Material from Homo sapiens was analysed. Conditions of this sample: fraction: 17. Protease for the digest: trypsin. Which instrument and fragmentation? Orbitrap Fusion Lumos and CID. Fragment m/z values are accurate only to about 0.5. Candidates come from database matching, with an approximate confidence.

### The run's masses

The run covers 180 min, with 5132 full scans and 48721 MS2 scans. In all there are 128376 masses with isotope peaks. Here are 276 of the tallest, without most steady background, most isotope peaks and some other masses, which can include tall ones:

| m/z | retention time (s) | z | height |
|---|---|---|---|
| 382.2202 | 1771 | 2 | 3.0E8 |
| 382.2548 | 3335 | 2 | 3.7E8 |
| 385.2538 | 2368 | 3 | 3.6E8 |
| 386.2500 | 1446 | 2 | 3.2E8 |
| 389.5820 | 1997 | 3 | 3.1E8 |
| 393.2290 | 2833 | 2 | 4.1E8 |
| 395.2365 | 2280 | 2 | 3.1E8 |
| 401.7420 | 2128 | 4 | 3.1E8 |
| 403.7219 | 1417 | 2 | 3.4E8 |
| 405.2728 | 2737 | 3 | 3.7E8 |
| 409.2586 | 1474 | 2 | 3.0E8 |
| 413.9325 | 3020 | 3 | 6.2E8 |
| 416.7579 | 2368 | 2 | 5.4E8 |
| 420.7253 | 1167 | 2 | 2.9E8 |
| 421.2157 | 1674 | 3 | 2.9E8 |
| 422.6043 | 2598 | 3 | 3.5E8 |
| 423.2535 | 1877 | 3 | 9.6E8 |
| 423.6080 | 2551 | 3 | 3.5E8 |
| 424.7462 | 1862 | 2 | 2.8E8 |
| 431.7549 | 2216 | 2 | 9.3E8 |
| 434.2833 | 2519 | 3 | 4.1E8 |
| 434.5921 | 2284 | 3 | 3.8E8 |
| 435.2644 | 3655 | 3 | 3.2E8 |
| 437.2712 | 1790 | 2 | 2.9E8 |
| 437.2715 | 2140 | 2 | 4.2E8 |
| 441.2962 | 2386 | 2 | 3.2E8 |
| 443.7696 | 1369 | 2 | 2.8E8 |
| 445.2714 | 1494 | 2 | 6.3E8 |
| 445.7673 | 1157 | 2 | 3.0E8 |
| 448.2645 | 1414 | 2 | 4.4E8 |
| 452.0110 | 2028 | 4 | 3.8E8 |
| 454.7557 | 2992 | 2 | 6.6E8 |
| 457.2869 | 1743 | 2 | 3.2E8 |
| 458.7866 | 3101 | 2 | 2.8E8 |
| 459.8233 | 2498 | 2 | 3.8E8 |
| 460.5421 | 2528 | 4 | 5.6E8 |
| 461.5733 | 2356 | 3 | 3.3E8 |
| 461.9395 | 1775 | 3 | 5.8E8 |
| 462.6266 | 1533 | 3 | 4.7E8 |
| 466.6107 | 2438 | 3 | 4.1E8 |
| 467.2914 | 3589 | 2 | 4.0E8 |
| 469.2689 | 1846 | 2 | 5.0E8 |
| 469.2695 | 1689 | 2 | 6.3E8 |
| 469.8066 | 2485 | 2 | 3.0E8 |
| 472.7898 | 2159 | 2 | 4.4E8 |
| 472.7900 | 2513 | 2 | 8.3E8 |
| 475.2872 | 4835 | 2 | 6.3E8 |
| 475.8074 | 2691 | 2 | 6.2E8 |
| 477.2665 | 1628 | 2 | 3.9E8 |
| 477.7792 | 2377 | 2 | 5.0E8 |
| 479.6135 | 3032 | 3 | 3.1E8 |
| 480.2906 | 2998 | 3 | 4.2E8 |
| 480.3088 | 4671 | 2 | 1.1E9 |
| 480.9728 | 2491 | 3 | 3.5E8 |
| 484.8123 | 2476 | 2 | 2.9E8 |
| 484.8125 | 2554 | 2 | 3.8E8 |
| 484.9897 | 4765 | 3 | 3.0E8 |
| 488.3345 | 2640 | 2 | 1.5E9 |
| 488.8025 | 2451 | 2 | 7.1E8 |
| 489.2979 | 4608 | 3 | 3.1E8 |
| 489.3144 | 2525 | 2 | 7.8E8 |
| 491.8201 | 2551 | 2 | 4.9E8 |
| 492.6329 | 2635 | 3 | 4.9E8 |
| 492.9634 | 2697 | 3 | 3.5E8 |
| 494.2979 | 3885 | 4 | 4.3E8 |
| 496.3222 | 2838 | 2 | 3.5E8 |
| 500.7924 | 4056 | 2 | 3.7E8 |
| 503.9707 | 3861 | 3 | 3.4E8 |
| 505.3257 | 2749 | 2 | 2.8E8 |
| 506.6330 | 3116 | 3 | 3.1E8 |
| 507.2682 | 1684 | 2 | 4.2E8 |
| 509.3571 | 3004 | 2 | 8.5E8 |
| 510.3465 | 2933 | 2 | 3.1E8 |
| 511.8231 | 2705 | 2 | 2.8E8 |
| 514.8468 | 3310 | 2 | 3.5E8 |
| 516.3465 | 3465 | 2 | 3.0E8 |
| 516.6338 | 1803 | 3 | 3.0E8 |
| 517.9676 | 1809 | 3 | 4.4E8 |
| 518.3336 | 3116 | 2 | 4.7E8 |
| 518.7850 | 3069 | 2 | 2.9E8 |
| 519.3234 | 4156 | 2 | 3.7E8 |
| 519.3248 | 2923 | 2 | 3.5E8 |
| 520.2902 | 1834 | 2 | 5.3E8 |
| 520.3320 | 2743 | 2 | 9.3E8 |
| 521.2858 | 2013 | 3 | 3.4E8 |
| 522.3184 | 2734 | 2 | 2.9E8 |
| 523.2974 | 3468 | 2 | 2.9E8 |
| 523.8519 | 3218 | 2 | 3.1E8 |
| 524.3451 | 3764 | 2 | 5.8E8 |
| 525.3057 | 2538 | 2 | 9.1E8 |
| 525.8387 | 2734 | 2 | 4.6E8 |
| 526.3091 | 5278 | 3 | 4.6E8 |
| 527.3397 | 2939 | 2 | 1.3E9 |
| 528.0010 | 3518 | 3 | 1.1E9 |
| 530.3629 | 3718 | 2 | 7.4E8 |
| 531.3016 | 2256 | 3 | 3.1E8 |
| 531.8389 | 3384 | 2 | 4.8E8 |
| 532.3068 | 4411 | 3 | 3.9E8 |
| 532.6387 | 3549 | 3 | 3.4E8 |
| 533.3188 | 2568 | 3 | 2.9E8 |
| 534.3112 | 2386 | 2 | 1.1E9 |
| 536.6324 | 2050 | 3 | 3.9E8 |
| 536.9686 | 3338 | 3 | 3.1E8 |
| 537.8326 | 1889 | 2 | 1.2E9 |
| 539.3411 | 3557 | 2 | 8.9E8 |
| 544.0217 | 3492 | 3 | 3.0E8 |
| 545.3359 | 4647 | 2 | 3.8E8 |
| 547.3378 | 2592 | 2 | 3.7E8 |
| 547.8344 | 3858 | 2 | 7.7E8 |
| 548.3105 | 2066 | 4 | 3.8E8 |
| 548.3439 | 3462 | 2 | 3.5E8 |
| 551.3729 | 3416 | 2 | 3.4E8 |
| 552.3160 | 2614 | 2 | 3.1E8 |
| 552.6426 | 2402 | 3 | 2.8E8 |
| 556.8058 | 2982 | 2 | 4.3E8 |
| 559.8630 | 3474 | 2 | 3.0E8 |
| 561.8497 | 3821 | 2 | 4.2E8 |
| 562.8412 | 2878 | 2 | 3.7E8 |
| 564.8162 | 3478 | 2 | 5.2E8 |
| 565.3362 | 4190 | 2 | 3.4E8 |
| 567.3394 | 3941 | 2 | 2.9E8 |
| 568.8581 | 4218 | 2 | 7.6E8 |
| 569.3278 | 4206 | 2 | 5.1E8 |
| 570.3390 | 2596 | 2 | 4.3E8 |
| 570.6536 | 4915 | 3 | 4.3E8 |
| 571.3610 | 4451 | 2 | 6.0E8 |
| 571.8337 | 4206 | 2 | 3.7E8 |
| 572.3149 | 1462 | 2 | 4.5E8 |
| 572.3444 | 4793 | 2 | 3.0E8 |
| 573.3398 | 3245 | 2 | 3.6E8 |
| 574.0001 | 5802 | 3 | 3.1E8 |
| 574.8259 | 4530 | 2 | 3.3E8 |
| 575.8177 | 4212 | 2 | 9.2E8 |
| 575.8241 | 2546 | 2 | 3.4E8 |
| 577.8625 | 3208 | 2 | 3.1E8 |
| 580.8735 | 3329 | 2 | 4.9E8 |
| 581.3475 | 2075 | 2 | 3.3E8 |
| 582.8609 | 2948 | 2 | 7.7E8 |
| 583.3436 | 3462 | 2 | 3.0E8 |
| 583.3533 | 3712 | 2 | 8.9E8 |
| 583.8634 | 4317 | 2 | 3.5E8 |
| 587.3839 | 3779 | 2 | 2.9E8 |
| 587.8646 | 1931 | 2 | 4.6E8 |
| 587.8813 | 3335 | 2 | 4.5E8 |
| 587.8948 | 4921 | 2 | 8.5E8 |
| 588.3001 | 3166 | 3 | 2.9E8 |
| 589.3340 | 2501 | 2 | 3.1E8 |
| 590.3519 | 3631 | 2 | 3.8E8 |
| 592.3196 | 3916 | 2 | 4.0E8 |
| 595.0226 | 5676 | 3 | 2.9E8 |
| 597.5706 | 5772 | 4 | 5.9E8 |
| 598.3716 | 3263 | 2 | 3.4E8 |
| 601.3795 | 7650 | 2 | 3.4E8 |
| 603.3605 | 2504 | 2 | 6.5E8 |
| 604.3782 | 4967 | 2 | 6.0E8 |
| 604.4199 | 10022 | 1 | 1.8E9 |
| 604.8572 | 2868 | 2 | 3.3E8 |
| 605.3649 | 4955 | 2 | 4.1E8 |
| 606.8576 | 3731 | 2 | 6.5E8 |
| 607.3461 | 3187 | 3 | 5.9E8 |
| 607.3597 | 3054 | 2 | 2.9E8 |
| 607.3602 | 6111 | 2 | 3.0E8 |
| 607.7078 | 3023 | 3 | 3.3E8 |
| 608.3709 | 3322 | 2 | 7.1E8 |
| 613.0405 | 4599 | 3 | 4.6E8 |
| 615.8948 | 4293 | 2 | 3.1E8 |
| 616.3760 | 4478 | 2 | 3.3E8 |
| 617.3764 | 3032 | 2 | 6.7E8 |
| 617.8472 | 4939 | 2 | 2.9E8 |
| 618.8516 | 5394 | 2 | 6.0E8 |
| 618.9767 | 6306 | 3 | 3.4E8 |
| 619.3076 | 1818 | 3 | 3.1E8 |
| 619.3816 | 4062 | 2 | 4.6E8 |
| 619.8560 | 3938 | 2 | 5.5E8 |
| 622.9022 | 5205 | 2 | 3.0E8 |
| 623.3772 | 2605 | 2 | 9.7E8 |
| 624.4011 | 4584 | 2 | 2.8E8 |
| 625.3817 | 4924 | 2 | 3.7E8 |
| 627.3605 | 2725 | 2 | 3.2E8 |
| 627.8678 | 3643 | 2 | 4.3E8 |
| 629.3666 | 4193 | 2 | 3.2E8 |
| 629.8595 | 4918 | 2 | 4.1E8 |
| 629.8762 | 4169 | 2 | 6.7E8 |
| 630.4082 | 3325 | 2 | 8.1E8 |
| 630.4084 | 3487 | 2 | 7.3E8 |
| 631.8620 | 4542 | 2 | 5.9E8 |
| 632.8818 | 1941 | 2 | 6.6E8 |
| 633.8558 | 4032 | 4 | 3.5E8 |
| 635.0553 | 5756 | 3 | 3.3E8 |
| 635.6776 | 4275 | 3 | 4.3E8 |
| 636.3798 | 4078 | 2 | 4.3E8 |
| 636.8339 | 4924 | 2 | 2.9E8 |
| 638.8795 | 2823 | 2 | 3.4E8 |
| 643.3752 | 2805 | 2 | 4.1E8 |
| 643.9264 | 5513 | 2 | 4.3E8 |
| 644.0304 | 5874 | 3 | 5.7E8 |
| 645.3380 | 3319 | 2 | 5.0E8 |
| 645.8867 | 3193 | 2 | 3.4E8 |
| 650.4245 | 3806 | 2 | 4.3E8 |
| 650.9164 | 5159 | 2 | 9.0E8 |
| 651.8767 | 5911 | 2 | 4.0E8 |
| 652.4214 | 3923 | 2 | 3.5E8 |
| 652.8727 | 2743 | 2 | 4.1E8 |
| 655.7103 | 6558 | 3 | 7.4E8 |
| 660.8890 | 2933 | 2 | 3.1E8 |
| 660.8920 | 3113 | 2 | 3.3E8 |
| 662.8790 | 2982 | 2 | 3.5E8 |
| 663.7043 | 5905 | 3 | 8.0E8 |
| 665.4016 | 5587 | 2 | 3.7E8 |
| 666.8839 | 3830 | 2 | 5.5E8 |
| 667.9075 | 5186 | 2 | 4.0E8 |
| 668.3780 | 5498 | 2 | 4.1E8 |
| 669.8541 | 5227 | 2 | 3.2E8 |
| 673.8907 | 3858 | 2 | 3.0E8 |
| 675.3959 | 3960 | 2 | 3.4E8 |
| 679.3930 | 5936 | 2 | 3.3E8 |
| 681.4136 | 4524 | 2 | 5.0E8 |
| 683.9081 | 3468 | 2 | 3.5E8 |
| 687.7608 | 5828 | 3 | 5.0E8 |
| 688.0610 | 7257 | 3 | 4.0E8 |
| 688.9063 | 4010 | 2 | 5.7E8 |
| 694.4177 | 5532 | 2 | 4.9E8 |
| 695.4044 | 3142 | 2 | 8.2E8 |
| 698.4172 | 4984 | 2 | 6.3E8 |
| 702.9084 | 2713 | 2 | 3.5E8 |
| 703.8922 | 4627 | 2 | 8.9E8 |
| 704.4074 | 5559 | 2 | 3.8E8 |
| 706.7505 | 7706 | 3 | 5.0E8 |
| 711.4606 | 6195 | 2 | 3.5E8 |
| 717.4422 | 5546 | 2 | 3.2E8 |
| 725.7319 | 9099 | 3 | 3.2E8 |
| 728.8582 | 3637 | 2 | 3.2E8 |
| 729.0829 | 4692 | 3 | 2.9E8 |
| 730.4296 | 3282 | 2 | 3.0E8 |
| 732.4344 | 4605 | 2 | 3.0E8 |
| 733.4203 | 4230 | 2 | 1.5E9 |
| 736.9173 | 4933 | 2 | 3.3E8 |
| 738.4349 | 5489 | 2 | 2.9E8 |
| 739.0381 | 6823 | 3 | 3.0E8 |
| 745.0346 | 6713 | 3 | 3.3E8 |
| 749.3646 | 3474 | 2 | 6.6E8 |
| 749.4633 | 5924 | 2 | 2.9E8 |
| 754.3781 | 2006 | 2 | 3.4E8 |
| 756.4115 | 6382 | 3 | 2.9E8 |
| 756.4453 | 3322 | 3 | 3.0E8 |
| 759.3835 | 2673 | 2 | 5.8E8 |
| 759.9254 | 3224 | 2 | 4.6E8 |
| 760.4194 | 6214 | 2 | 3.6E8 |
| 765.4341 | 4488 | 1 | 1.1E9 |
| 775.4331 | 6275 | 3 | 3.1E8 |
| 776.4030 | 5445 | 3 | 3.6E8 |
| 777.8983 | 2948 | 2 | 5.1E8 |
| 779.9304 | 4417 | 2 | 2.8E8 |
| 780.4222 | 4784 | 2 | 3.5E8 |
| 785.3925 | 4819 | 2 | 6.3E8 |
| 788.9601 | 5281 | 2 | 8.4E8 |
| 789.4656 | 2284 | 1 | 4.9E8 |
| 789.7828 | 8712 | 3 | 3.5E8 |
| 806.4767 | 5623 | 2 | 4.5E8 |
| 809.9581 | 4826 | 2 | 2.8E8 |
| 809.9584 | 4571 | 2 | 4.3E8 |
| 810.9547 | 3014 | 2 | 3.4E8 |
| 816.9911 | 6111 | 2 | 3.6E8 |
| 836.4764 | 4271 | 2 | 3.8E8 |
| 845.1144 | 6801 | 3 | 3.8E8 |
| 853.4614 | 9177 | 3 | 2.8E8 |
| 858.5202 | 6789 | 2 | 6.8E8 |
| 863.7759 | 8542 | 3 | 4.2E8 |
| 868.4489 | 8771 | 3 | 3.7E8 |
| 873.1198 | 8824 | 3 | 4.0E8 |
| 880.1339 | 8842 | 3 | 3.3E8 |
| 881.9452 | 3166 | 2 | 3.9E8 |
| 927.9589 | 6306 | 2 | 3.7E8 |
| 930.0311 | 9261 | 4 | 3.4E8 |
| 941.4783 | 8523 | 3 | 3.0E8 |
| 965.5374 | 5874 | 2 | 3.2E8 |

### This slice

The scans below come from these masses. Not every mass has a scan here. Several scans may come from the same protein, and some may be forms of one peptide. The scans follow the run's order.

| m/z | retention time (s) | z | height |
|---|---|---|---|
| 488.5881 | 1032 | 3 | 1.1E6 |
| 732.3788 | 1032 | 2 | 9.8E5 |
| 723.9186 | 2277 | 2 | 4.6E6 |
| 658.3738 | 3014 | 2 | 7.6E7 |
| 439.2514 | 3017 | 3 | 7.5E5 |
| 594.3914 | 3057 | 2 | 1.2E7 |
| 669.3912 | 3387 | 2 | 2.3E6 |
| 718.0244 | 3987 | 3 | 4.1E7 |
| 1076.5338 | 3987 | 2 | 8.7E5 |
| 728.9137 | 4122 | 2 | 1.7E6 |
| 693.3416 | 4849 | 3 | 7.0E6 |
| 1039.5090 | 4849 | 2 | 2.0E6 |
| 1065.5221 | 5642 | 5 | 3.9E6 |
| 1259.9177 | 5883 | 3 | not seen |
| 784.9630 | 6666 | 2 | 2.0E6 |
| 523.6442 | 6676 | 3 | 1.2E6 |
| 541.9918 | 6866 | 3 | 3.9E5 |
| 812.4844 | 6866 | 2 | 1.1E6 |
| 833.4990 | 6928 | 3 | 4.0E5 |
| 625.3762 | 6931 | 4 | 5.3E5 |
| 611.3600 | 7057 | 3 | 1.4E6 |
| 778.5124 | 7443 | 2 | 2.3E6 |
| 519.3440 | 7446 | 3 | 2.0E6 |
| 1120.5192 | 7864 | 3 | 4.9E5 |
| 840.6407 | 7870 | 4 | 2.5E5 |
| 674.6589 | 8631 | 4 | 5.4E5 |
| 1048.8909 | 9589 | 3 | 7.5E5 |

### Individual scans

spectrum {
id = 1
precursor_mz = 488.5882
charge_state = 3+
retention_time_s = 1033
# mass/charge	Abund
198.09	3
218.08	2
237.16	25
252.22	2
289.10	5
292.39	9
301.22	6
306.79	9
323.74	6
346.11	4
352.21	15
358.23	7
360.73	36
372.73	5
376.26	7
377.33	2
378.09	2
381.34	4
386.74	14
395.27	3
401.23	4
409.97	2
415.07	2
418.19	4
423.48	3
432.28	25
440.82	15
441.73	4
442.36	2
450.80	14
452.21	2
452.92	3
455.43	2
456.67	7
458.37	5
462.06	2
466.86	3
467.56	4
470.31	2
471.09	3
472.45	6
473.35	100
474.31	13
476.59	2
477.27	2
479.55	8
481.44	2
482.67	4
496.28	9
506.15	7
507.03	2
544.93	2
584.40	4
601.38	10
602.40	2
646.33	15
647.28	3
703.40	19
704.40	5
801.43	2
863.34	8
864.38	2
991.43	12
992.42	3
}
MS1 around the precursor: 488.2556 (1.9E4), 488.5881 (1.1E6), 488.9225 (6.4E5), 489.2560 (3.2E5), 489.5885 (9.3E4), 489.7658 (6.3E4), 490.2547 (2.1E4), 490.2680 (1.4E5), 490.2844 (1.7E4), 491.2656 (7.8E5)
Interpretation: [+229.1629]-QQC[+57.0215]GC[+57.0215]QPK[+229.1629]
How sure: 99%
Source protein: Diacylglycerol kinase epsilon (DGKE, P52429)
Labelled peaks:
y1: 376.26
y2: 473.35
y2++: 237.16
y3: 601.38
y3++: 301.22
y4++: 381.34
y5++: 409.97
b3: 646.33
b4: 703.40
b4++: 352.21
b5: 863.34
b5++: 432.28
b6: 991.43
b6++: 496.28
y3-NH3: 584.40
a2: 458.37
y1 isotope: 377.33
y2 isotope: 474.31
y3 isotope: 602.40
b3 isotope: 647.28
b4 isotope: 704.40
b5 isotope: 864.38
b6 isotope: 992.42

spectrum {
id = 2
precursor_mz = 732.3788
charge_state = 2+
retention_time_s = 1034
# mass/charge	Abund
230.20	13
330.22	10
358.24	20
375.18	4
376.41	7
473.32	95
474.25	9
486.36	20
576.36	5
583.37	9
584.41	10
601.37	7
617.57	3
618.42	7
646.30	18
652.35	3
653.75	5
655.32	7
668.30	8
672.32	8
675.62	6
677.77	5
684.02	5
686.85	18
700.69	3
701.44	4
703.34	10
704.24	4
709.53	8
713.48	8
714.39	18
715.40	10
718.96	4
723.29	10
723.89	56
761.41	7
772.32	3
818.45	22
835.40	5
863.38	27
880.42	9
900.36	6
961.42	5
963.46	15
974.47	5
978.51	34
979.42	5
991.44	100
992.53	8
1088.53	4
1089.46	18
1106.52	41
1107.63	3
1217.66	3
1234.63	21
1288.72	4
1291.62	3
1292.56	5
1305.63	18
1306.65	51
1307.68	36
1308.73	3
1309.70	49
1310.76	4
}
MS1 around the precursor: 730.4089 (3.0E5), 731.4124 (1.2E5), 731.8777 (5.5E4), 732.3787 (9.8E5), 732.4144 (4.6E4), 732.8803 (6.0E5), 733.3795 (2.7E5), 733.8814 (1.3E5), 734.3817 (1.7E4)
Same neutral mass as scan 1, in a different charge state and at about the same time. Recurring here: scan 1's b3, b4, b5, b6, y1, y2 and y3.
Interpretation: [+229.1629]-QQC[+57.0215]GC[+57.0215]QPK[+229.1629]
How sure: 99%
Source protein: Diacylglycerol kinase epsilon (DGKE, P52429)
Labelled peaks:
y1: 376.41
y2: 473.32
y3: 601.37
y4: 761.41
y5: 818.45
y6: 978.51
y7: 1106.52
b1: 358.24
b2: 486.36
b3: 646.30
b4: 703.34
b5: 863.38
b6: 991.44
b7: 1088.53
y3-H2O: 583.37
y3-NH3: 584.41
y6-NH3: 961.42
y7-NH3: 1089.46
b6-NH3: 974.47
a1: 330.22
a3: 618.42
a5: 835.40
a6: 963.46
precursor-H2O++: 723.29
y2 isotope: 474.25
b4 isotope: 704.24
y6 isotope: 979.42
b6 isotope: 992.53
y7 isotope: 1107.63

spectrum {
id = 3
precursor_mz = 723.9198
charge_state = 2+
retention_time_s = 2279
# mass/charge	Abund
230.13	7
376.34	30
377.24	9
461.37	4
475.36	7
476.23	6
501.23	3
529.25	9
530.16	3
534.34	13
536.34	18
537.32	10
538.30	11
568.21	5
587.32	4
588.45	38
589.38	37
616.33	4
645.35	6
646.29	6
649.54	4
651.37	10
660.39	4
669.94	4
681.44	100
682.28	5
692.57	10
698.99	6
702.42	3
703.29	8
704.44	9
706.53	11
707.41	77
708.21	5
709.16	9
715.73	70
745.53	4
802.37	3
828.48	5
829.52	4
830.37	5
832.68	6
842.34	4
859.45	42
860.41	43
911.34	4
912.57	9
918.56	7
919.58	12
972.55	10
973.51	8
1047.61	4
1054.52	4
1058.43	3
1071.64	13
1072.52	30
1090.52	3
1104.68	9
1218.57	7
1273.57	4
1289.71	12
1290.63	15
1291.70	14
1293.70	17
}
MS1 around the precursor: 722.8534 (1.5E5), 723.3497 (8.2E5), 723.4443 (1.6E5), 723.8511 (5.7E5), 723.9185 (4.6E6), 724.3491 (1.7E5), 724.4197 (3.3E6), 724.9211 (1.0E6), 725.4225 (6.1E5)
Interpretation: [+229.1629]-NGQSQDLVK[+229.1629]
How sure: 99%
Source protein: Dynamin-binding protein (DNMBP, Q6XZF7)
Labelled peaks:
y1: 376.34
y2: 475.36
y3: 588.45
y6: 918.56
b3: 529.25
b4: 616.33
b6: 859.45
b7: 972.55
b8: 1071.64
b6-NH3: 842.34
b8-NH3: 1054.52
y1 isotope: 377.24
b3 isotope: 530.16

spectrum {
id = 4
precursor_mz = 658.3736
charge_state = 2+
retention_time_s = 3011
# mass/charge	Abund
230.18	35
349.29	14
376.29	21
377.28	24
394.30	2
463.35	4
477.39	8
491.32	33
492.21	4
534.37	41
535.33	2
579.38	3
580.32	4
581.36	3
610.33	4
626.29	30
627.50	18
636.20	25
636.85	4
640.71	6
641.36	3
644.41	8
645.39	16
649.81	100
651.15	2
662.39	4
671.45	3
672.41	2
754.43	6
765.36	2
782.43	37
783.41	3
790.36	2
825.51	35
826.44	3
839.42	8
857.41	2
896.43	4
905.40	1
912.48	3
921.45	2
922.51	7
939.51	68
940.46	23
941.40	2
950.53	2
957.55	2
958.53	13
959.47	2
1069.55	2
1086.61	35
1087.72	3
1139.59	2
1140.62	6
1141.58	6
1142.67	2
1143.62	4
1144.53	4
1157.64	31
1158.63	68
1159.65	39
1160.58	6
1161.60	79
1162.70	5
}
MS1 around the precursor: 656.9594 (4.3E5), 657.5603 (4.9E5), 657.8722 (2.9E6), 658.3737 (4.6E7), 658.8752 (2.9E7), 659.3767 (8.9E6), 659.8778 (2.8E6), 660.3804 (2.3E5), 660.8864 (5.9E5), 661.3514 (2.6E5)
Interpretation: [+229.1629]-FNYQGTK[+229.1629]
How sure: 99%
Source protein: BOS complex subunit NCLN (NCLN, Q969V3)
Labelled peaks:
y1: 376.29
y2: 477.39
y3: 534.37
y4: 662.39
y5: 825.51
y6: 939.51
b1: 377.28
b2: 491.32
b4: 782.43
b5: 839.42
y4-H2O: 644.41
y4-NH3: 645.39
y6-H2O: 921.45
b4-NH3: 765.36
a1: 349.29
a2: 463.35
a3: 626.29
a4: 754.43
a6: 912.48
precursor-H2O++: 649.81
b2 isotope: 492.21
y3 isotope: 535.33
b4 isotope: 783.41
y5 isotope: 826.44

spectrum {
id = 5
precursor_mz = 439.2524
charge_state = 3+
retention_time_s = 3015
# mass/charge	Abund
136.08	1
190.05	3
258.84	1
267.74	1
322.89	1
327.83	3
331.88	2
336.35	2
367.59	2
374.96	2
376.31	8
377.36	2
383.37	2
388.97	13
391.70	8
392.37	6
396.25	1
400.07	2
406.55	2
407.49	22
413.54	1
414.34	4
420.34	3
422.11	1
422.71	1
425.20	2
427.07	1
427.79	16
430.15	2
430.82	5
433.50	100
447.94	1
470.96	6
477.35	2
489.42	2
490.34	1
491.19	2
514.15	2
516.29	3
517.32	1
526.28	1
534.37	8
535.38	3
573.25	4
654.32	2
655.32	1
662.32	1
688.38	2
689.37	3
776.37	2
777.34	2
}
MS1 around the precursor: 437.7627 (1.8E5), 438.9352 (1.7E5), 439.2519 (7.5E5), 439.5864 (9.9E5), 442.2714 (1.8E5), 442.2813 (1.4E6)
Same neutral mass as scan 4, at another charge and at about the same time. Shared peaks include that scan's b2, y1, y2 and y3.
Interpretation: [+229.1629]-FNYQGTK[+229.1629]
How sure: 99%
Source protein: BOS complex subunit NCLN (NCLN, Q969V3)
Labelled peaks:
y1: 376.31
y2: 477.35
y3: 534.37
y4++: 331.88
b2: 491.19
b4++: 391.70
b5++: 420.34
y3-H2O: 516.29
precursor-H2O+++: 433.50
y3 isotope: 535.38

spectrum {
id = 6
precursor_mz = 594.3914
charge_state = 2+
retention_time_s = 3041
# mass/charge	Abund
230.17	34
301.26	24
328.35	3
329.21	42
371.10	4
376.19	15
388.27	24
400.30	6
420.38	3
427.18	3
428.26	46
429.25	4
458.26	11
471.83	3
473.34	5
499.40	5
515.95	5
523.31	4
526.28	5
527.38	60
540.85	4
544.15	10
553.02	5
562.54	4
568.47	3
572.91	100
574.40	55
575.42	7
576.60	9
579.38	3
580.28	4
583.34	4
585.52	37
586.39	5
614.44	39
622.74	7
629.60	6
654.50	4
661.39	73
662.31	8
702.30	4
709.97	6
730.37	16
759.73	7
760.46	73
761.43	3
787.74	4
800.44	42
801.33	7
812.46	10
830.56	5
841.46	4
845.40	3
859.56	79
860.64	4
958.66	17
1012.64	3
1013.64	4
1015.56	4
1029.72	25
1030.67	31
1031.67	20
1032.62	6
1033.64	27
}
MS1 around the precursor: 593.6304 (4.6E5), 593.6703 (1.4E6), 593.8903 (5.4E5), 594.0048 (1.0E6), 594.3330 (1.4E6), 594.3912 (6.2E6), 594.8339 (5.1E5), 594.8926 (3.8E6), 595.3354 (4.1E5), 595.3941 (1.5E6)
Interpretation: [+229.1629]-VVVSPTK[+229.1629]
How sure: 70%
Source protein: Nucleolin (NCL, P19338), if the peptide is right
Labelled peaks:
y1: 376.19
y3: 574.40
y4: 661.39
y5: 760.46
y6: 859.56
b1: 329.21
b2: 428.26
b3: 527.38
b4: 614.44
b6: 812.46
y6-H2O: 841.46
a1: 301.26
a2: 400.30
a3: 499.40
precursor-H2O++: 585.52
b2 isotope: 429.25
y3 isotope: 575.42
y4 isotope: 662.31
y5 isotope: 761.43
y6 isotope: 860.64

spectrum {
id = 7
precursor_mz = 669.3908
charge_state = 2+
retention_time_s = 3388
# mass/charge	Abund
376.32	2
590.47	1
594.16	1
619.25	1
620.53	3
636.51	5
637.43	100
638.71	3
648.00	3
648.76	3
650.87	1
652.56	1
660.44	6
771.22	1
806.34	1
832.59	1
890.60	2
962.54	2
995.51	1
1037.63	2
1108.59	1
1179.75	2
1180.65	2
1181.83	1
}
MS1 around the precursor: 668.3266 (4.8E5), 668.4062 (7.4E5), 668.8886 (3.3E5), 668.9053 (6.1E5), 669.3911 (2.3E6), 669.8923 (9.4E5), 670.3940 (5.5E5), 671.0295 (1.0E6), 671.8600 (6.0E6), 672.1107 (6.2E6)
Interpretation: [+229.1629]-M[+15.9949]ELETIK[+229.1629]
How sure: 65%
Source protein: Nuclear distribution protein nudE homolog 1 (NDE1, Q9NXR1), if the peptide is right
Labelled peaks:
y1: 376.32
y3: 590.47
b6: 962.54
precursor-H2O++: 660.44

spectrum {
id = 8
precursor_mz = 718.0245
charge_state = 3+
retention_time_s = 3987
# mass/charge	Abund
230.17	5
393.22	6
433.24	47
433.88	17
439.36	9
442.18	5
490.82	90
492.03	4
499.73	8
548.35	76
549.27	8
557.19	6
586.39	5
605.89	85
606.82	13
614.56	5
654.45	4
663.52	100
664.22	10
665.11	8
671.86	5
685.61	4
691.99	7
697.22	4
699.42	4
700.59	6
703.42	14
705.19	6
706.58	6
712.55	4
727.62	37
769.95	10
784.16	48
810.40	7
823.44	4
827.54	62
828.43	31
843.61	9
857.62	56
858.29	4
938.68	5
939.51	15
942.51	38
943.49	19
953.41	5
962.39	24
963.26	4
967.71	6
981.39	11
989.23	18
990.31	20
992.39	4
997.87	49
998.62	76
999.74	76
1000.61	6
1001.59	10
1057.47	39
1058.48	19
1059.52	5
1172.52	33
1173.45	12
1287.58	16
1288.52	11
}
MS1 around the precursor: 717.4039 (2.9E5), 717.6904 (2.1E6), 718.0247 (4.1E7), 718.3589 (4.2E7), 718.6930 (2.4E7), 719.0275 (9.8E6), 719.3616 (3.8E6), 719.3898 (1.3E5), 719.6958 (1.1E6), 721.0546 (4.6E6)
Interpretation: [+229.1629]-YK[+229.1629]DDDDDQLFYTR
How sure: 99%
Source protein: Multifunctional procollagen lysine hydroxylase and glycosyltransferase LH3 (PLOD3, O60568)
Labelled peaks:
y3: 439.36
y4: 586.39
y5: 699.42
y6: 827.54
y7: 942.51
y8: 1057.47
y9: 1172.52
y10: 1287.58
b1: 393.22
b3++: 433.24
b4++: 490.82
b5++: 548.35
b6++: 605.89
b7++: 663.52
b8++: 727.62
b9++: 784.16
b10++: 857.62
y6-NH3: 810.40
b7-H2O++: 654.45
y6 isotope: 828.43
y7 isotope: 943.49
y8 isotope: 1058.48
y9 isotope: 1173.45
y10 isotope: 1288.52

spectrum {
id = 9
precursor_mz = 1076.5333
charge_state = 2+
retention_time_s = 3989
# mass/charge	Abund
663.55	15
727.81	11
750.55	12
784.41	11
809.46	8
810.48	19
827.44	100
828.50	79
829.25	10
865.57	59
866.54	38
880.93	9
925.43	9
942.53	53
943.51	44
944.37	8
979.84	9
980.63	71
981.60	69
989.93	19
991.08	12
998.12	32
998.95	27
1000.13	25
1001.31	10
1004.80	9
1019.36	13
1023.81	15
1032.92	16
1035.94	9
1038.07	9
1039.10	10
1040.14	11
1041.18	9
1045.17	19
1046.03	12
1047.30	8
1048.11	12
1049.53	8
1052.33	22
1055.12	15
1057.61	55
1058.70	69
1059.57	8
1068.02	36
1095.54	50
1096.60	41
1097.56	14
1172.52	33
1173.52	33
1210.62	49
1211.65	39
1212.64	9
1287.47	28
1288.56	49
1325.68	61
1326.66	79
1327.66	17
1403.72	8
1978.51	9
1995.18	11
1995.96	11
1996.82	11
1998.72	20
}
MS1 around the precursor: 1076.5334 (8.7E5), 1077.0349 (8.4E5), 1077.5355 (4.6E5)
The same neutral mass as scan 8, at another charge and at about the same time. The peaks in common include scan 8's b7++, y6, y7, y8, y9 and y10.
Interpretation: [+229.1629]-YK[+229.1629]DDDDDQLFYTR
How sure: 99%
Source protein: Multifunctional procollagen lysine hydroxylase and glycosyltransferase LH3 (PLOD3, O60568)
Labelled peaks:
y6: 827.44
y7: 942.53
y8: 1057.61
y9: 1172.52
y10: 1287.47
b2: 750.55
b3: 865.57
b4: 980.63
b5: 1095.54
b6: 1210.62
b7: 1325.68
b7++: 663.55
y6-H2O: 809.46
y6-NH3: 810.48
y7-NH3: 925.43
precursor-H2O++: 1068.02
b3 isotope: 866.54
b5 isotope: 1096.60
b6 isotope: 1211.65

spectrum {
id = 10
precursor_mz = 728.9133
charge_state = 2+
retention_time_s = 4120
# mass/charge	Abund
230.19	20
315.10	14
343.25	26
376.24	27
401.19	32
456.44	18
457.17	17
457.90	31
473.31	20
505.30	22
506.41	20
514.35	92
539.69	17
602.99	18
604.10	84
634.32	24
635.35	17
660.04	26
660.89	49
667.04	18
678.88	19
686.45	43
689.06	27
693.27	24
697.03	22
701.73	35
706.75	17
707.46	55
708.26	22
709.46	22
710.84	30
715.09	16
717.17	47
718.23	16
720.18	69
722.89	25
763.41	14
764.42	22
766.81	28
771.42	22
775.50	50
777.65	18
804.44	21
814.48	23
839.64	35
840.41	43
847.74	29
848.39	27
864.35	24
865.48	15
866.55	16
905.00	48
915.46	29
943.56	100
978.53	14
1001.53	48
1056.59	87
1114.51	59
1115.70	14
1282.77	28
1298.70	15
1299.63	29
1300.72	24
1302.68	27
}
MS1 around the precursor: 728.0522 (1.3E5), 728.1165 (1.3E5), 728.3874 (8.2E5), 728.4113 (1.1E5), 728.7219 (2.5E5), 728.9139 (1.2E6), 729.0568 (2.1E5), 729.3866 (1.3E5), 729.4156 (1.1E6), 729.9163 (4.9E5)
Interpretation: [+229.1629]-LITEQELPER
How sure: 99%
Source protein: Dynamin-binding protein (DNMBP, Q6XZF7)
Labelled peaks:
y3: 401.19
y4: 514.35
y6: 771.42
y8: 1001.53
y9: 1114.51
b1: 343.25
b2: 456.44
b4: 686.45
b5: 814.48
b6: 943.56
b7: 1056.59
b9: 1282.77
precursor-H2O++: 720.18
y9 isotope: 1115.70

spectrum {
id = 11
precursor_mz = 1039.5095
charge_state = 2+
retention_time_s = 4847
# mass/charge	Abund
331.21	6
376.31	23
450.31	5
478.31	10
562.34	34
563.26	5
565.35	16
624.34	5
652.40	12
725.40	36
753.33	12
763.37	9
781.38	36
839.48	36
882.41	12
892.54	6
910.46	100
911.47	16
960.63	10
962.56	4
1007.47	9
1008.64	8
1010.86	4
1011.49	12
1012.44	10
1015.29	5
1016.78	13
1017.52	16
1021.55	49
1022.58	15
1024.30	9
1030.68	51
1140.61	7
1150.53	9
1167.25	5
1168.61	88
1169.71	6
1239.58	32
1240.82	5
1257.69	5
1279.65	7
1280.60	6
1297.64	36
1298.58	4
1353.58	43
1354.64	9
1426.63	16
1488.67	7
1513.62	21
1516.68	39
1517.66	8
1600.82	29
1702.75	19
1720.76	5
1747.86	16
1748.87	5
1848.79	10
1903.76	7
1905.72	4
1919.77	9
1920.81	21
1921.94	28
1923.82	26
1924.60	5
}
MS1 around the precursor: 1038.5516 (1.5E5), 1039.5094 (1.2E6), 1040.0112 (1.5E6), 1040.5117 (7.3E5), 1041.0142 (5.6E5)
Interpretation: [+229.1629]-TFSSEEEEANYWK[+229.1629]
How sure: 99%
Source protein: Nuclear distribution protein nudE homolog 1 (NDE1, Q9NXR1)
Labelled peaks:
y1: 376.31
y2: 562.34
y3: 725.40
y4: 839.48
y7: 1168.61
y8: 1297.64
y9: 1426.63
y10: 1513.62
y11: 1600.82
y12: 1747.86
b1: 331.21
b2: 478.31
b3: 565.35
b4: 652.40
b5: 781.38
b9: 1239.58
b10: 1353.58
b11: 1516.68
b12: 1702.75
y8-H2O: 1279.65
b5-H2O: 763.37
b8-H2O: 1150.53
a2: 450.31
a4: 624.34
a5: 753.33
a6: 882.41
a7: 1011.49
a8: 1140.61
a11: 1488.67
b6 or y5: 910.46
b7-H2O or y6-H2O: 1021.55
precursor-H2O++: 1030.68
y2 isotope: 563.26
y7 isotope: 1169.71
y8 isotope: 1298.58
b10 isotope: 1354.64
b11 isotope: 1517.66
y12 isotope: 1748.87

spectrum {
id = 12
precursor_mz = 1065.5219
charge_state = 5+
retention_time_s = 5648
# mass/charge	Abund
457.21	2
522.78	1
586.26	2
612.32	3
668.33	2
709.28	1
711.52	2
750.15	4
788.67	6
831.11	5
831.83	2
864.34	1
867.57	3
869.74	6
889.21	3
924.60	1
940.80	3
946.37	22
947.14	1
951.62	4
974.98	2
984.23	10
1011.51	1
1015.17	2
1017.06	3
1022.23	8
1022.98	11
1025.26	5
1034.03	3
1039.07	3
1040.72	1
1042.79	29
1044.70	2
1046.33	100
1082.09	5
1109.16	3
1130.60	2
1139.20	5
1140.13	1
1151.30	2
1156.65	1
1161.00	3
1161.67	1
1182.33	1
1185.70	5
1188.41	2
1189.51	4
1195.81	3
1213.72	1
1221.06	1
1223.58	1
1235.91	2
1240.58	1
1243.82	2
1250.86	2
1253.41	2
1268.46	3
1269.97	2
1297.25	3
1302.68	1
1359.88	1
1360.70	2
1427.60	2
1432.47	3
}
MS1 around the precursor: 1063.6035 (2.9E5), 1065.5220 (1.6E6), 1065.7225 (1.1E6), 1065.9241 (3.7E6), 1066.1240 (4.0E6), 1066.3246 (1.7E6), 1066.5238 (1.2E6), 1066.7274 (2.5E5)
Interpretation: [+229.1629]-QVEPPAK[+229.1629]K[+229.1629]PATPAEDDEDDDIDLFGS[+79.9663]DNEEEDK[+229.1629]EAAQLR
How sure: 60%
Runners-up: [+229.1629]-QVEPPAK[+229.1629]K[+229.1629]PAT[+79.9663]PAEDDEDDDIDLFGSDNEEEDK[+229.1629]EAAQLR 20%
Source protein: Elongation factor 1-delta (EEF1D, P29692)
Labelled peaks for the leading candidate:
y12++: 831.11
b3: 586.26
b10++: 867.57
b20+++: 946.37
b21+++: 984.23
b22+++: 1022.23
y15-H3PO4++: 951.62
y16-H3PO4++: 1025.26
y18-H3PO4++: 1139.20
y19-H3PO4++: 1195.81
b27-H3PO4+++: 1189.51
precursor-H3PO4^5: 1046.33

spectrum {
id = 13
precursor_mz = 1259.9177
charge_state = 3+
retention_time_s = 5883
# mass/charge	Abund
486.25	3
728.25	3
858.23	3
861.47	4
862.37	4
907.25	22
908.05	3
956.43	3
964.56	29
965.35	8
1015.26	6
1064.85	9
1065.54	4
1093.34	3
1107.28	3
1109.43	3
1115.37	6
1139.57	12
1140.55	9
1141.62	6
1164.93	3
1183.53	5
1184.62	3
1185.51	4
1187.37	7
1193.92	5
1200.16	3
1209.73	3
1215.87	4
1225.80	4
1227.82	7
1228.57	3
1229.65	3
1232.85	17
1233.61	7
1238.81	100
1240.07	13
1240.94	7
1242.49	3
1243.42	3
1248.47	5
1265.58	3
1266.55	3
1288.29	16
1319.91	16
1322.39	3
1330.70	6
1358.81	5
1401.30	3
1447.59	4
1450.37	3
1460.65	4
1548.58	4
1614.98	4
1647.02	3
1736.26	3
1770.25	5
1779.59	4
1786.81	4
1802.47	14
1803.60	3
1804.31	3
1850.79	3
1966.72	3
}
Interpretation: [+229.1629]-QQFVEYDK[+229.1629]NSDDTVTWDEYN[+0.9840]IQM[+15.9949]YDR
How sure: 55%
Runners-up: [+229.1629]-QQFVEYDK[+229.1629]NSDDTVTWDEYNIQM[+15.9949]YDR picked at isotope +1 20%; [+229.1629]-QQFVEYDK[+229.1629]NSDDTVTWDEYNIQ[+0.9840]M[+15.9949]YDR 5%
Source protein: Reticulocalbin-2 (RCN2, Q14257)
Labelled peaks for the leading candidate:
y5: 728.25
y7: 956.43
y9: 1248.47
y14: 1850.79
y19++: 1319.91
y24++: 1647.02
b2: 486.25
b5: 861.47
b7: 1139.57
b11++: 907.25
b12++: 964.56
b13++: 1015.26
b14++: 1064.85
b17++: 1265.58
b25++: 1802.47
b7 isotope: 1140.55

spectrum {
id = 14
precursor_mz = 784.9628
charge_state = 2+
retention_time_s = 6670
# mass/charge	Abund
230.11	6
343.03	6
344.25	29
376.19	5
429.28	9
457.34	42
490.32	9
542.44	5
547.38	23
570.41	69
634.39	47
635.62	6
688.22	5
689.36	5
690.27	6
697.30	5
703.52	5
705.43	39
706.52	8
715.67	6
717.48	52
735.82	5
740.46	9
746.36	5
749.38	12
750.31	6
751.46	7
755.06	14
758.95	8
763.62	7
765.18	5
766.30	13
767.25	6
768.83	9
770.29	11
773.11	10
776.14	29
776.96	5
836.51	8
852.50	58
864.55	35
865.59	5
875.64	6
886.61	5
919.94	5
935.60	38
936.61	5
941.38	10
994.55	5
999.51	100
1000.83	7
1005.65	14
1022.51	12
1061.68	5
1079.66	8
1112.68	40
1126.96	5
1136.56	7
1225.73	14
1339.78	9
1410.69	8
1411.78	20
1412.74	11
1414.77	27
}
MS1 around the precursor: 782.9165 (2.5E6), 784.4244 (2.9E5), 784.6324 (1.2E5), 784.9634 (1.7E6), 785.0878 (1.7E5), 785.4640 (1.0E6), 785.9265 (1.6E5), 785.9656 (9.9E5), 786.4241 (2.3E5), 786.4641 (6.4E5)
Interpretation: [+229.1629]-NLLFFASGGGK[+229.1629]
How sure: 99%
Source protein: BOS complex subunit NCLN (NCLN, Q969V3)
Labelled peaks:
y1: 376.19
y3: 490.32
y4: 547.38
y5: 634.39
y6: 705.43
y7: 852.50
y8: 999.51
y9: 1112.68
y10: 1225.73
b1: 344.25
b2: 457.34
b3: 570.41
b4: 717.48
b5: 864.55
b6: 935.60
b7: 1022.51
b8: 1079.66
b9: 1136.56
b7-NH3: 1005.65
b8-H2O: 1061.68
a2: 429.28
a3: 542.44
a5: 836.51
a7: 994.55
precursor-H2O++: 776.14
y6 isotope: 706.52
b5 isotope: 865.59
b6 isotope: 936.61

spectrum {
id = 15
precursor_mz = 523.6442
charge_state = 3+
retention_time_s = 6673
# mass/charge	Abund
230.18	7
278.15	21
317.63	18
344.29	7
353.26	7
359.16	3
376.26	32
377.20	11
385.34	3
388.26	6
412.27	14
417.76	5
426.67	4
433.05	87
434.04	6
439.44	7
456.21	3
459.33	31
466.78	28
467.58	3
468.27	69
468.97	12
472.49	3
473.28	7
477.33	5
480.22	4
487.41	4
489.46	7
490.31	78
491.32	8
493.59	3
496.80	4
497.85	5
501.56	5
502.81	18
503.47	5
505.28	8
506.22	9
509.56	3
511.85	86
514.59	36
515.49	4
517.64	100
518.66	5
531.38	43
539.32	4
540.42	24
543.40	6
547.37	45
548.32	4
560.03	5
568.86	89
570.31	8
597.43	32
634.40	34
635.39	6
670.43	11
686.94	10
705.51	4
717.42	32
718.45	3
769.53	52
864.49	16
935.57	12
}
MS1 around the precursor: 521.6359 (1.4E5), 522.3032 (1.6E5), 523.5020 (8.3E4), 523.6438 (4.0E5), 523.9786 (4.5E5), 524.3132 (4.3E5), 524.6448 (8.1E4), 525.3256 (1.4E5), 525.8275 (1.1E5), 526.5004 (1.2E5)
The same neutral mass as scan 14, at another charge and at about the same time. Recurring here: scan 14's b4, b5, b6, y1, y3, y4, y5 and y6.
Interpretation: [+229.1629]-NLLFFASGGGK[+229.1629]
How sure: 99%
Source protein: BOS complex subunit NCLN (NCLN, Q969V3)
Labelled peaks:
y1: 376.26
y3: 490.31
y4: 547.37
y5: 634.40
y5++: 317.63
y6: 705.51
y6++: 353.26
y7++: 426.67
b3: 570.31
b4: 717.42
b5: 864.49
b5++: 433.05
b6: 935.57
b6++: 468.27
b7++: 511.85
b8++: 540.42
b9++: 568.86
b10++: 597.43
y3-NH3: 473.28
b6-H2O++: 459.33
b7-H2O++: 502.81
b8-H2O++: 531.38
precursor-H2O+++: 517.64
y1 isotope: 377.20
y3 isotope: 491.32
y4 isotope: 548.32
y5 isotope: 635.39
b4 isotope: 718.45

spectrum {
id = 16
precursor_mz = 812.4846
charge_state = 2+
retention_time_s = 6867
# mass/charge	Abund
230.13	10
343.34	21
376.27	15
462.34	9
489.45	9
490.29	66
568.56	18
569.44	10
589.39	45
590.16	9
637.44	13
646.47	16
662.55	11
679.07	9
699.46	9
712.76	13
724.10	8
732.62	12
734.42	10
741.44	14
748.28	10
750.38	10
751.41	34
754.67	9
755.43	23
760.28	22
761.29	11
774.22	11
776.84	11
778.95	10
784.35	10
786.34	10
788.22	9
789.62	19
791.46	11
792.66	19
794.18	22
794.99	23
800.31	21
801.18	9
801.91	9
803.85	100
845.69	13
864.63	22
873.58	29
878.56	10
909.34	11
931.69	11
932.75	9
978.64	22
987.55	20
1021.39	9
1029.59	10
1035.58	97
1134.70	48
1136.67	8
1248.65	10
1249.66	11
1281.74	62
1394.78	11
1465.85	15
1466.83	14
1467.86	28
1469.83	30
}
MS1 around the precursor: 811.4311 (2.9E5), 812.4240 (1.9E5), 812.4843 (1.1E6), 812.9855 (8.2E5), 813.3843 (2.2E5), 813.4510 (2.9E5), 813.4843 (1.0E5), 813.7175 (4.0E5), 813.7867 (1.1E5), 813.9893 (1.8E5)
Interpretation: [+229.1629]-LFVGNLNFNK[+229.1629]
How sure: 99%
Source protein: Nucleolin (NCL, P19338)
Labelled peaks:
y1: 376.27
y3: 637.44
y4: 751.41
y5: 864.63
y6: 978.64
y7: 1035.58
y8: 1134.70
y9: 1281.74
b1: 343.34
b3: 589.39
b4: 646.47
b6: 873.58
b7: 987.55
b9: 1248.65
y4-NH3: 734.42
a2: 462.34
y2 or b2: 490.29
precursor-H2O++: 803.85

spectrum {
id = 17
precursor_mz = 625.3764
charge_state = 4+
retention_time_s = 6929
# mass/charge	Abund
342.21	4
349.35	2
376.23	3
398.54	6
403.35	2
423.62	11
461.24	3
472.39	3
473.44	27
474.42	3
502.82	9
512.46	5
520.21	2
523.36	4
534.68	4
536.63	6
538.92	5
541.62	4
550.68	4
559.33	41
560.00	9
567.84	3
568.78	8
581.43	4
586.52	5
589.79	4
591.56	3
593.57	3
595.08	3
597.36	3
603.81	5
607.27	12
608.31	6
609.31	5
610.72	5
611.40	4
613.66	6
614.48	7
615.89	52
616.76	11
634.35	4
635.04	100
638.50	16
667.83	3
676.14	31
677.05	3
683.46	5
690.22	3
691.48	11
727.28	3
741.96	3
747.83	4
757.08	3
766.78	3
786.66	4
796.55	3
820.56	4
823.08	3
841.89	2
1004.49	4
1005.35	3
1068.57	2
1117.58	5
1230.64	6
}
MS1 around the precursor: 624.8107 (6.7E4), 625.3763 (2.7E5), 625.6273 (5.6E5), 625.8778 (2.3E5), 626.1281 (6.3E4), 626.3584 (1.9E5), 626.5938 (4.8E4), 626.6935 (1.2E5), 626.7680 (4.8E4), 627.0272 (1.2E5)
Interpretation: [+229.1629]-PFGSEEQLLPVEK[+229.1629]LPK[+229.1629]
How sure: 99%
Source protein: U5 small nuclear ribonucleoprotein 200 kDa helicase (SNRNP200, O75643)
Labelled peaks:
y1: 376.23
y2: 473.44
y7++: 635.04
y8++: 691.48
y14+++: 676.14
b7++: 502.82
b8: 1117.58
b8++: 559.33
b9: 1230.64
b9++: 615.89
b9-H2O++ or b9-NH3++: 607.27

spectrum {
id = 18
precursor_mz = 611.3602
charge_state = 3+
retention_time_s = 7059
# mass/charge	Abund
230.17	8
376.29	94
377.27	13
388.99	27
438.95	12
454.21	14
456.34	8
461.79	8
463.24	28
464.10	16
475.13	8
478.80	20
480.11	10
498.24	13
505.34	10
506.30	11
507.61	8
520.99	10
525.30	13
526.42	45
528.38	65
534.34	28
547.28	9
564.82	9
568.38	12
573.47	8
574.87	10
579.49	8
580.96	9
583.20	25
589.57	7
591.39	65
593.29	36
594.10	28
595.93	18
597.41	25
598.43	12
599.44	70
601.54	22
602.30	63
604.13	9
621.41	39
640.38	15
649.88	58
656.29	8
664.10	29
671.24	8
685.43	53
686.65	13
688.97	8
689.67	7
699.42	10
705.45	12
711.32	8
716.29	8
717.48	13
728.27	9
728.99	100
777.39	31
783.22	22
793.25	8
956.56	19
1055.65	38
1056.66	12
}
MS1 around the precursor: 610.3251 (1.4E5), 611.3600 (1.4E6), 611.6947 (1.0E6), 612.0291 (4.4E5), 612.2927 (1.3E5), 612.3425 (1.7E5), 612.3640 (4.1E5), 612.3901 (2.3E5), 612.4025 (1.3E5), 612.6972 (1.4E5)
Interpretation: [+229.1629]-SIQLDGLVWGASK[+229.1629]
How sure: 99%
Source protein: Elongation factor 1-delta (EEF1D, P29692)
Labelled peaks:
y1: 376.29
y2: 463.24
y3: 534.34
y4: 591.39
y5: 777.39
y6++: 438.95
b7: 956.56
b7++: 478.80
b8: 1055.65
b8++: 528.38
b9++: 621.41
b10++: 649.88
b11++: 685.43
b12++: 728.99
y1 isotope: 377.27
b8 isotope: 1056.66

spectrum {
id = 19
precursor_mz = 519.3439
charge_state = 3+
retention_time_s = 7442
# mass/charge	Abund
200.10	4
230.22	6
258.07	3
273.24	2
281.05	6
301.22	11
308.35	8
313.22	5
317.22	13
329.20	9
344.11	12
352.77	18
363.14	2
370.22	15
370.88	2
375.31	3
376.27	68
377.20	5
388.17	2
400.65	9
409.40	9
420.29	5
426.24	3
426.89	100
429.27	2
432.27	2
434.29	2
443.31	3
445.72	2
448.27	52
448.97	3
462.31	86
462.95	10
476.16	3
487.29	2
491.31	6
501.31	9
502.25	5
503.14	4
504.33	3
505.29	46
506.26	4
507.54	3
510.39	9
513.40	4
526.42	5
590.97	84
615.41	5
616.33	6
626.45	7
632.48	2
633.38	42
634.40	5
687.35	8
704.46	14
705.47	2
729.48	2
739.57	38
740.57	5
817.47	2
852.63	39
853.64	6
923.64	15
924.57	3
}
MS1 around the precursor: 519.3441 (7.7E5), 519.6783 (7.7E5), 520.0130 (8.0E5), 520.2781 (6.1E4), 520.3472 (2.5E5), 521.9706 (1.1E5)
Interpretation: [+229.1629]-ALVLLIAQEK[+229.1629]
How sure: 99%
Source protein: Glutathione synthetase (GSS, P48637)
Labelled peaks:
y1: 376.27
y2: 505.29
y3: 633.38
y3++: 317.22
y4: 704.46
y4++: 352.77
y5: 817.47
y5++: 409.40
b1: 301.22
b3: 513.40
b4: 626.45
b5: 739.57
b5++: 370.22
b6: 852.63
b6++: 426.89
b7: 923.64
b7++: 462.31
b8++: 526.42
b9++: 590.97
y2-H2O: 487.29
y3-H2O: 615.41
y3-NH3: 616.33
y4-NH3: 687.35
a1: 273.24
y1 isotope: 377.20
y2 isotope: 506.26
y3 isotope: 634.40
y4 isotope: 705.47
b5 isotope: 740.57
b6 isotope: 853.64
b7 isotope: 924.57

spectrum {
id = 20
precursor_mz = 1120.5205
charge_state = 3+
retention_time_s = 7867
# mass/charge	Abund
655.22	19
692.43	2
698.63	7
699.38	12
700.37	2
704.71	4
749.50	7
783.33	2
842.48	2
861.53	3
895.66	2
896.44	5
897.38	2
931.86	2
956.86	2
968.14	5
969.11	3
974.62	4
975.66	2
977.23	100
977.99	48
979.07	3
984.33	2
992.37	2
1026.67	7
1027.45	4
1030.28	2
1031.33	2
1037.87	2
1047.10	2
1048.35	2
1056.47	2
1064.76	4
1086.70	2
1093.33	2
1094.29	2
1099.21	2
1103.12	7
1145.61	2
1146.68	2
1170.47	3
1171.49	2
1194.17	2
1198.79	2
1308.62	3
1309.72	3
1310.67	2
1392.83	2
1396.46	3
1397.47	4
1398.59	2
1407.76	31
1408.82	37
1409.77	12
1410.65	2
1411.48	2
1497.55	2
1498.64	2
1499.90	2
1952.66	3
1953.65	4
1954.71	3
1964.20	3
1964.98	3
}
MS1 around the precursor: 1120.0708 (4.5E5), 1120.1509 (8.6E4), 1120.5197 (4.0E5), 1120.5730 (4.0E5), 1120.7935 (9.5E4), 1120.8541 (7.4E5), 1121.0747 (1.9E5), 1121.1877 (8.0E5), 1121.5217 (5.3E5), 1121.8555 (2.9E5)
Interpretation: [+229.1629]-LQLNYLGNYVPN[+0.9840]GWTPEGGC[+57.0215]GFC[+57.0215]NQDR
How sure: 70%
Source protein: Multifunctional procollagen lysine hydroxylase and glycosyltransferase LH3 (PLOD3, O60568), if the peptide is right
Labelled peaks:
y7: 896.44
y8: 1056.47
y10: 1170.47
y12: 1396.46
y13: 1497.55
y13++: 749.50
y14++: 842.48
y17: 1952.66
y17++: 977.23
y18++: 1026.67
b5: 861.53
b6: 974.62
b8: 1145.61
b9: 1308.62
b9++: 655.22
b10: 1407.76
y7 isotope: 897.38
b6 isotope: 975.66
b8 isotope: 1146.68
y10 isotope: 1171.49

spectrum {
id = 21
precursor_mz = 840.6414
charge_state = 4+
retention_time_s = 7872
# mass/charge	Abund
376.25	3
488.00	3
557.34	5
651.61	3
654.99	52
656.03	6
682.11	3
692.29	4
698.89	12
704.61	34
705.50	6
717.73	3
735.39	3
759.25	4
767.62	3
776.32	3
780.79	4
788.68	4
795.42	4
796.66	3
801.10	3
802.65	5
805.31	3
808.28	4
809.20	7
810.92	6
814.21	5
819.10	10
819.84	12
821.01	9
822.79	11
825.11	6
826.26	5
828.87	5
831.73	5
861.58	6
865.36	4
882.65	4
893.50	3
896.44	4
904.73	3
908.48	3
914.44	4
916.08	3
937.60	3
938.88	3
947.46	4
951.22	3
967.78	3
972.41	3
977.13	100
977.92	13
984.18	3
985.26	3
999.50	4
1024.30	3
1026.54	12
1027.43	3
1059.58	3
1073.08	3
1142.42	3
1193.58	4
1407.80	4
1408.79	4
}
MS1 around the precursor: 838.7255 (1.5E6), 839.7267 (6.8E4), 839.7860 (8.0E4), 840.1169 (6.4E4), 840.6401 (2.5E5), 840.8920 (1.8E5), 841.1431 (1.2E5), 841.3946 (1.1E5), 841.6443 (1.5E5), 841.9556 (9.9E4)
Interpretation: [+229.1629]-LQLNYLGNYVPN[+0.9840]GWTPEGGC[+57.0215]GFC[+57.0215]NQDR
How sure: 55%
Source protein: Multifunctional procollagen lysine hydroxylase and glycosyltransferase LH3 (PLOD3, O60568), if the peptide is right
Labelled peaks:
y5: 692.29
y7: 896.44
y12++: 698.89
y17++: 977.13
y18++: 1026.54
y21++: 1193.58
b5: 861.58
b9++: 654.99
b10: 1407.80
b10++: 704.61
b10 isotope: 1408.79

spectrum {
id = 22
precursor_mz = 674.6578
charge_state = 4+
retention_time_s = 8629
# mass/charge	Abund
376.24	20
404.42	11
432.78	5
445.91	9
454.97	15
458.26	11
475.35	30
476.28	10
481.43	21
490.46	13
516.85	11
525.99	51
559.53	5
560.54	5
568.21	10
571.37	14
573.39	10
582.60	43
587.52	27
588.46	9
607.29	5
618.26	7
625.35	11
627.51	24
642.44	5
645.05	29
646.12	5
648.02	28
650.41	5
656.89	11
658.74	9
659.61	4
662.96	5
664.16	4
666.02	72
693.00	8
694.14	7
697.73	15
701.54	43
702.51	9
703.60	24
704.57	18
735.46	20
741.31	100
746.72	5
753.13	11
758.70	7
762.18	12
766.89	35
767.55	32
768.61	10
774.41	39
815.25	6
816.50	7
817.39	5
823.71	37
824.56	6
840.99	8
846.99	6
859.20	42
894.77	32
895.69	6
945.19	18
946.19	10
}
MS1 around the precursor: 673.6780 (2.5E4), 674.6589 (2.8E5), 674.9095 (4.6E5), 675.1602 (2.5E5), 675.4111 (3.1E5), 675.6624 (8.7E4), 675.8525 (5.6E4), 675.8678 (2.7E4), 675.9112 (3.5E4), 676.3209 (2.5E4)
Interpretation: [+229.1629]-LDLVHTAALMLDK[+229.1629]NNLVK[+229.1629]
How sure: 99%
Source protein: U5 small nuclear ribonucleoprotein 200 kDa helicase (SNRNP200, O75643)
Labelled peaks:
y1: 376.24
y2: 475.35
y5: 816.50
y6++: 587.52
y7++: 645.05
y8++: 701.54
y9++: 766.89
y10++: 823.71
y11++: 859.20
y12++: 894.77
y13++: 945.19
b2: 458.26
b3: 571.37
b5++: 404.42
b6++: 454.97
b7++: 490.46
b8++: 525.99
b9++: 582.60
b10++: 648.02
b12++: 762.18
b16+++: 741.31
b17+++: 774.41
b12-H2O++: 753.13
b9-H2O++ or y11+++: 573.39
y2 isotope: 476.28
y5 isotope: 817.39

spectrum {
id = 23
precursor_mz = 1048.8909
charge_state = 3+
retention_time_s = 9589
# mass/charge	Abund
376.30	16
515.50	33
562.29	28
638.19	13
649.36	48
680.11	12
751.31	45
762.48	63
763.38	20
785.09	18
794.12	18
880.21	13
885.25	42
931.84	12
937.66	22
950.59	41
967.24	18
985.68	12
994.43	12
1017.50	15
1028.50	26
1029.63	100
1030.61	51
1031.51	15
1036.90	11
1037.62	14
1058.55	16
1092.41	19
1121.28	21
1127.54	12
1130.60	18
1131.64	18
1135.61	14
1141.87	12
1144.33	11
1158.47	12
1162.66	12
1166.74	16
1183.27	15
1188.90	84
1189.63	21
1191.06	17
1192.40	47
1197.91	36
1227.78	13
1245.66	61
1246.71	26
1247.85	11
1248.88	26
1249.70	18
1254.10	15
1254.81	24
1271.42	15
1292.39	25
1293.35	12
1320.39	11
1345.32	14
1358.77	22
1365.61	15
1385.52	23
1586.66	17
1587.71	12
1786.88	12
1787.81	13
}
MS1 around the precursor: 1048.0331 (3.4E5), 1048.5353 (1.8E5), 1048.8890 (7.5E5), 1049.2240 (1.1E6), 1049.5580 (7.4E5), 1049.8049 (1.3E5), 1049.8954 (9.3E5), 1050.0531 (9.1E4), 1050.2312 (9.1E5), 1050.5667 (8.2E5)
Interpretation: FMC[+57.0215]AQLPNPVLDSISIIDTPGILSGEK[+229.1629]
How sure: 99%
Source protein: EH domain-containing protein 1 (EHD1, Q9H4M9)
Labelled peaks:
y1: 376.30
y3: 562.29
y4: 649.36
y5: 762.48
y8: 1029.63
y8++: 515.50
y9: 1130.60
y10: 1245.66
y11: 1358.77
y11++: 680.11
y15++: 880.21
y16++: 937.66
y17++: 994.43
y19++: 1092.41
y21++: 1197.91
y22++: 1254.10
b5: 638.19
b6: 751.31
b10: 1158.47
b14: 1586.66
b14++: 794.12
b16: 1786.88
b17++: 950.59
b19++: 1058.55
b21++: 1135.61
b22++: 1192.40
b23++: 1248.88
b24++: 1292.39
b26++: 1385.52
y21-H2O++: 1188.90
b14-H2O++: 785.09
b16-H2O++: 885.25
b22-H2O++: 1183.27
y5 isotope: 763.38
y8 isotope: 1030.61
y10 isotope: 1246.71
b14 isotope: 1587.71
b16 isotope: 1787.81

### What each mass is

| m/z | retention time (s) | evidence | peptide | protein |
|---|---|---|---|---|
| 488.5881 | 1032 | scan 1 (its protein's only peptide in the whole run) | [+229.1629]-QQC[+57.0215]GC[+57.0215]QPK[+229.1629] | DGKE (rests on one peptide) |
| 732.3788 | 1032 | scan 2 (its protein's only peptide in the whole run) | [+229.1629]-QQC[+57.0215]GC[+57.0215]QPK[+229.1629] | DGKE (rests on one peptide) |
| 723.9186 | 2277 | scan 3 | [+229.1629]-NGQSQDLVK[+229.1629] | DNMBP |
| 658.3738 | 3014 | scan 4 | [+229.1629]-FNYQGTK[+229.1629] | NCLN |
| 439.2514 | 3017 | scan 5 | [+229.1629]-FNYQGTK[+229.1629] | NCLN |
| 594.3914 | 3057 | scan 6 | [+229.1629]-VVVSPTK[+229.1629] (uncertain) | NCL, if the peptide is right |
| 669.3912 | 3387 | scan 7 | [+229.1629]-M[+15.9949]ELETIK[+229.1629] (uncertain) | NDE1, if the peptide is right |
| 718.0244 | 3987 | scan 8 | [+229.1629]-YK[+229.1629]DDDDDQLFYTR | PLOD3 |
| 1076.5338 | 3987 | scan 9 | [+229.1629]-YK[+229.1629]DDDDDQLFYTR | PLOD3 |
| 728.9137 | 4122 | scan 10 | [+229.1629]-LITEQELPER | DNMBP |
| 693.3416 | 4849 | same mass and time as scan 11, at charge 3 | [+229.1629]-TFSSEEEEANYWK[+229.1629] | NDE1 |
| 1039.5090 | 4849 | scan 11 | [+229.1629]-TFSSEEEEANYWK[+229.1629] | NDE1 |
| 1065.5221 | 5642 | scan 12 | [+229.1629]-QVEPPAK[+229.1629]K[+229.1629]PATPAEDDEDDDIDLFGS[+79.9663]DNEEEDK[+229.1629]EAAQLR (site uncertain) | EEF1D |
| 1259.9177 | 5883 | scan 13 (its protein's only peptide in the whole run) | [+229.1629]-QQFVEYDK[+229.1629]NSDDTVTWDEYN[+0.9840]IQM[+15.9949]YDR (modification uncertain) | RCN2 (rests on one peptide) |
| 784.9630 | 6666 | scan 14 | [+229.1629]-NLLFFASGGGK[+229.1629] | NCLN |
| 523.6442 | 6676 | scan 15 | [+229.1629]-NLLFFASGGGK[+229.1629] | NCLN |
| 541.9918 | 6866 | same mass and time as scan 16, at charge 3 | [+229.1629]-LFVGNLNFNK[+229.1629] | NCL |
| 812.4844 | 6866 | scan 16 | [+229.1629]-LFVGNLNFNK[+229.1629] | NCL |
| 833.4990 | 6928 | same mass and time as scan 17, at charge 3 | [+229.1629]-PFGSEEQLLPVEK[+229.1629]LPK[+229.1629] | SNRNP200 |
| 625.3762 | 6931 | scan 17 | [+229.1629]-PFGSEEQLLPVEK[+229.1629]LPK[+229.1629] | SNRNP200 |
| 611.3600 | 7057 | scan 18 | [+229.1629]-SIQLDGLVWGASK[+229.1629] | EEF1D |
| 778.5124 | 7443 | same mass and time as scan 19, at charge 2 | [+229.1629]-ALVLLIAQEK[+229.1629] | GSS |
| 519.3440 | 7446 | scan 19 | [+229.1629]-ALVLLIAQEK[+229.1629] | GSS |
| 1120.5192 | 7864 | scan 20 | [+229.1629]-LQLNYLGNYVPN[+0.9840]GWTPEGGC[+57.0215]GFC[+57.0215]NQDR (uncertain) | PLOD3, if the peptide is right |
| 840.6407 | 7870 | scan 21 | [+229.1629]-LQLNYLGNYVPN[+0.9840]GWTPEGGC[+57.0215]GFC[+57.0215]NQDR (uncertain) | PLOD3, if the peptide is right |
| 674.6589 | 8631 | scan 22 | [+229.1629]-LDLVHTAALMLDK[+229.1629]NNLVK[+229.1629] | SNRNP200 |
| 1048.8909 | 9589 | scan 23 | FMC[+57.0215]AQLPNPVLDSISIIDTPGILSGEK[+229.1629] | EHD1 |

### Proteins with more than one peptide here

- Scans 3 and 10: 2 peptides of Dynamin-binding protein (DNMBP, Q6XZF7). These scans cover residues 595-604 and 1483-1491 of its 1577 residues.
- Scans 4, 5, 14 and 15: 2 peptides of BOS complex subunit NCLN (NCLN, Q969V3). These scans cover residues 269-286 of its 563 residues.
- Scans 12 and 18: 2 peptides of Elongation factor 1-delta (EEF1D, P29692). These scans cover residues 137-175 and 220-232 of its 281 residues.
- Scans 17 and 22: 2 peptides of U5 small nuclear ribonucleoprotein 200 kDa helicase (SNRNP200, O75643). These scans cover residues 454-469 and 954-971 of its 2136 residues.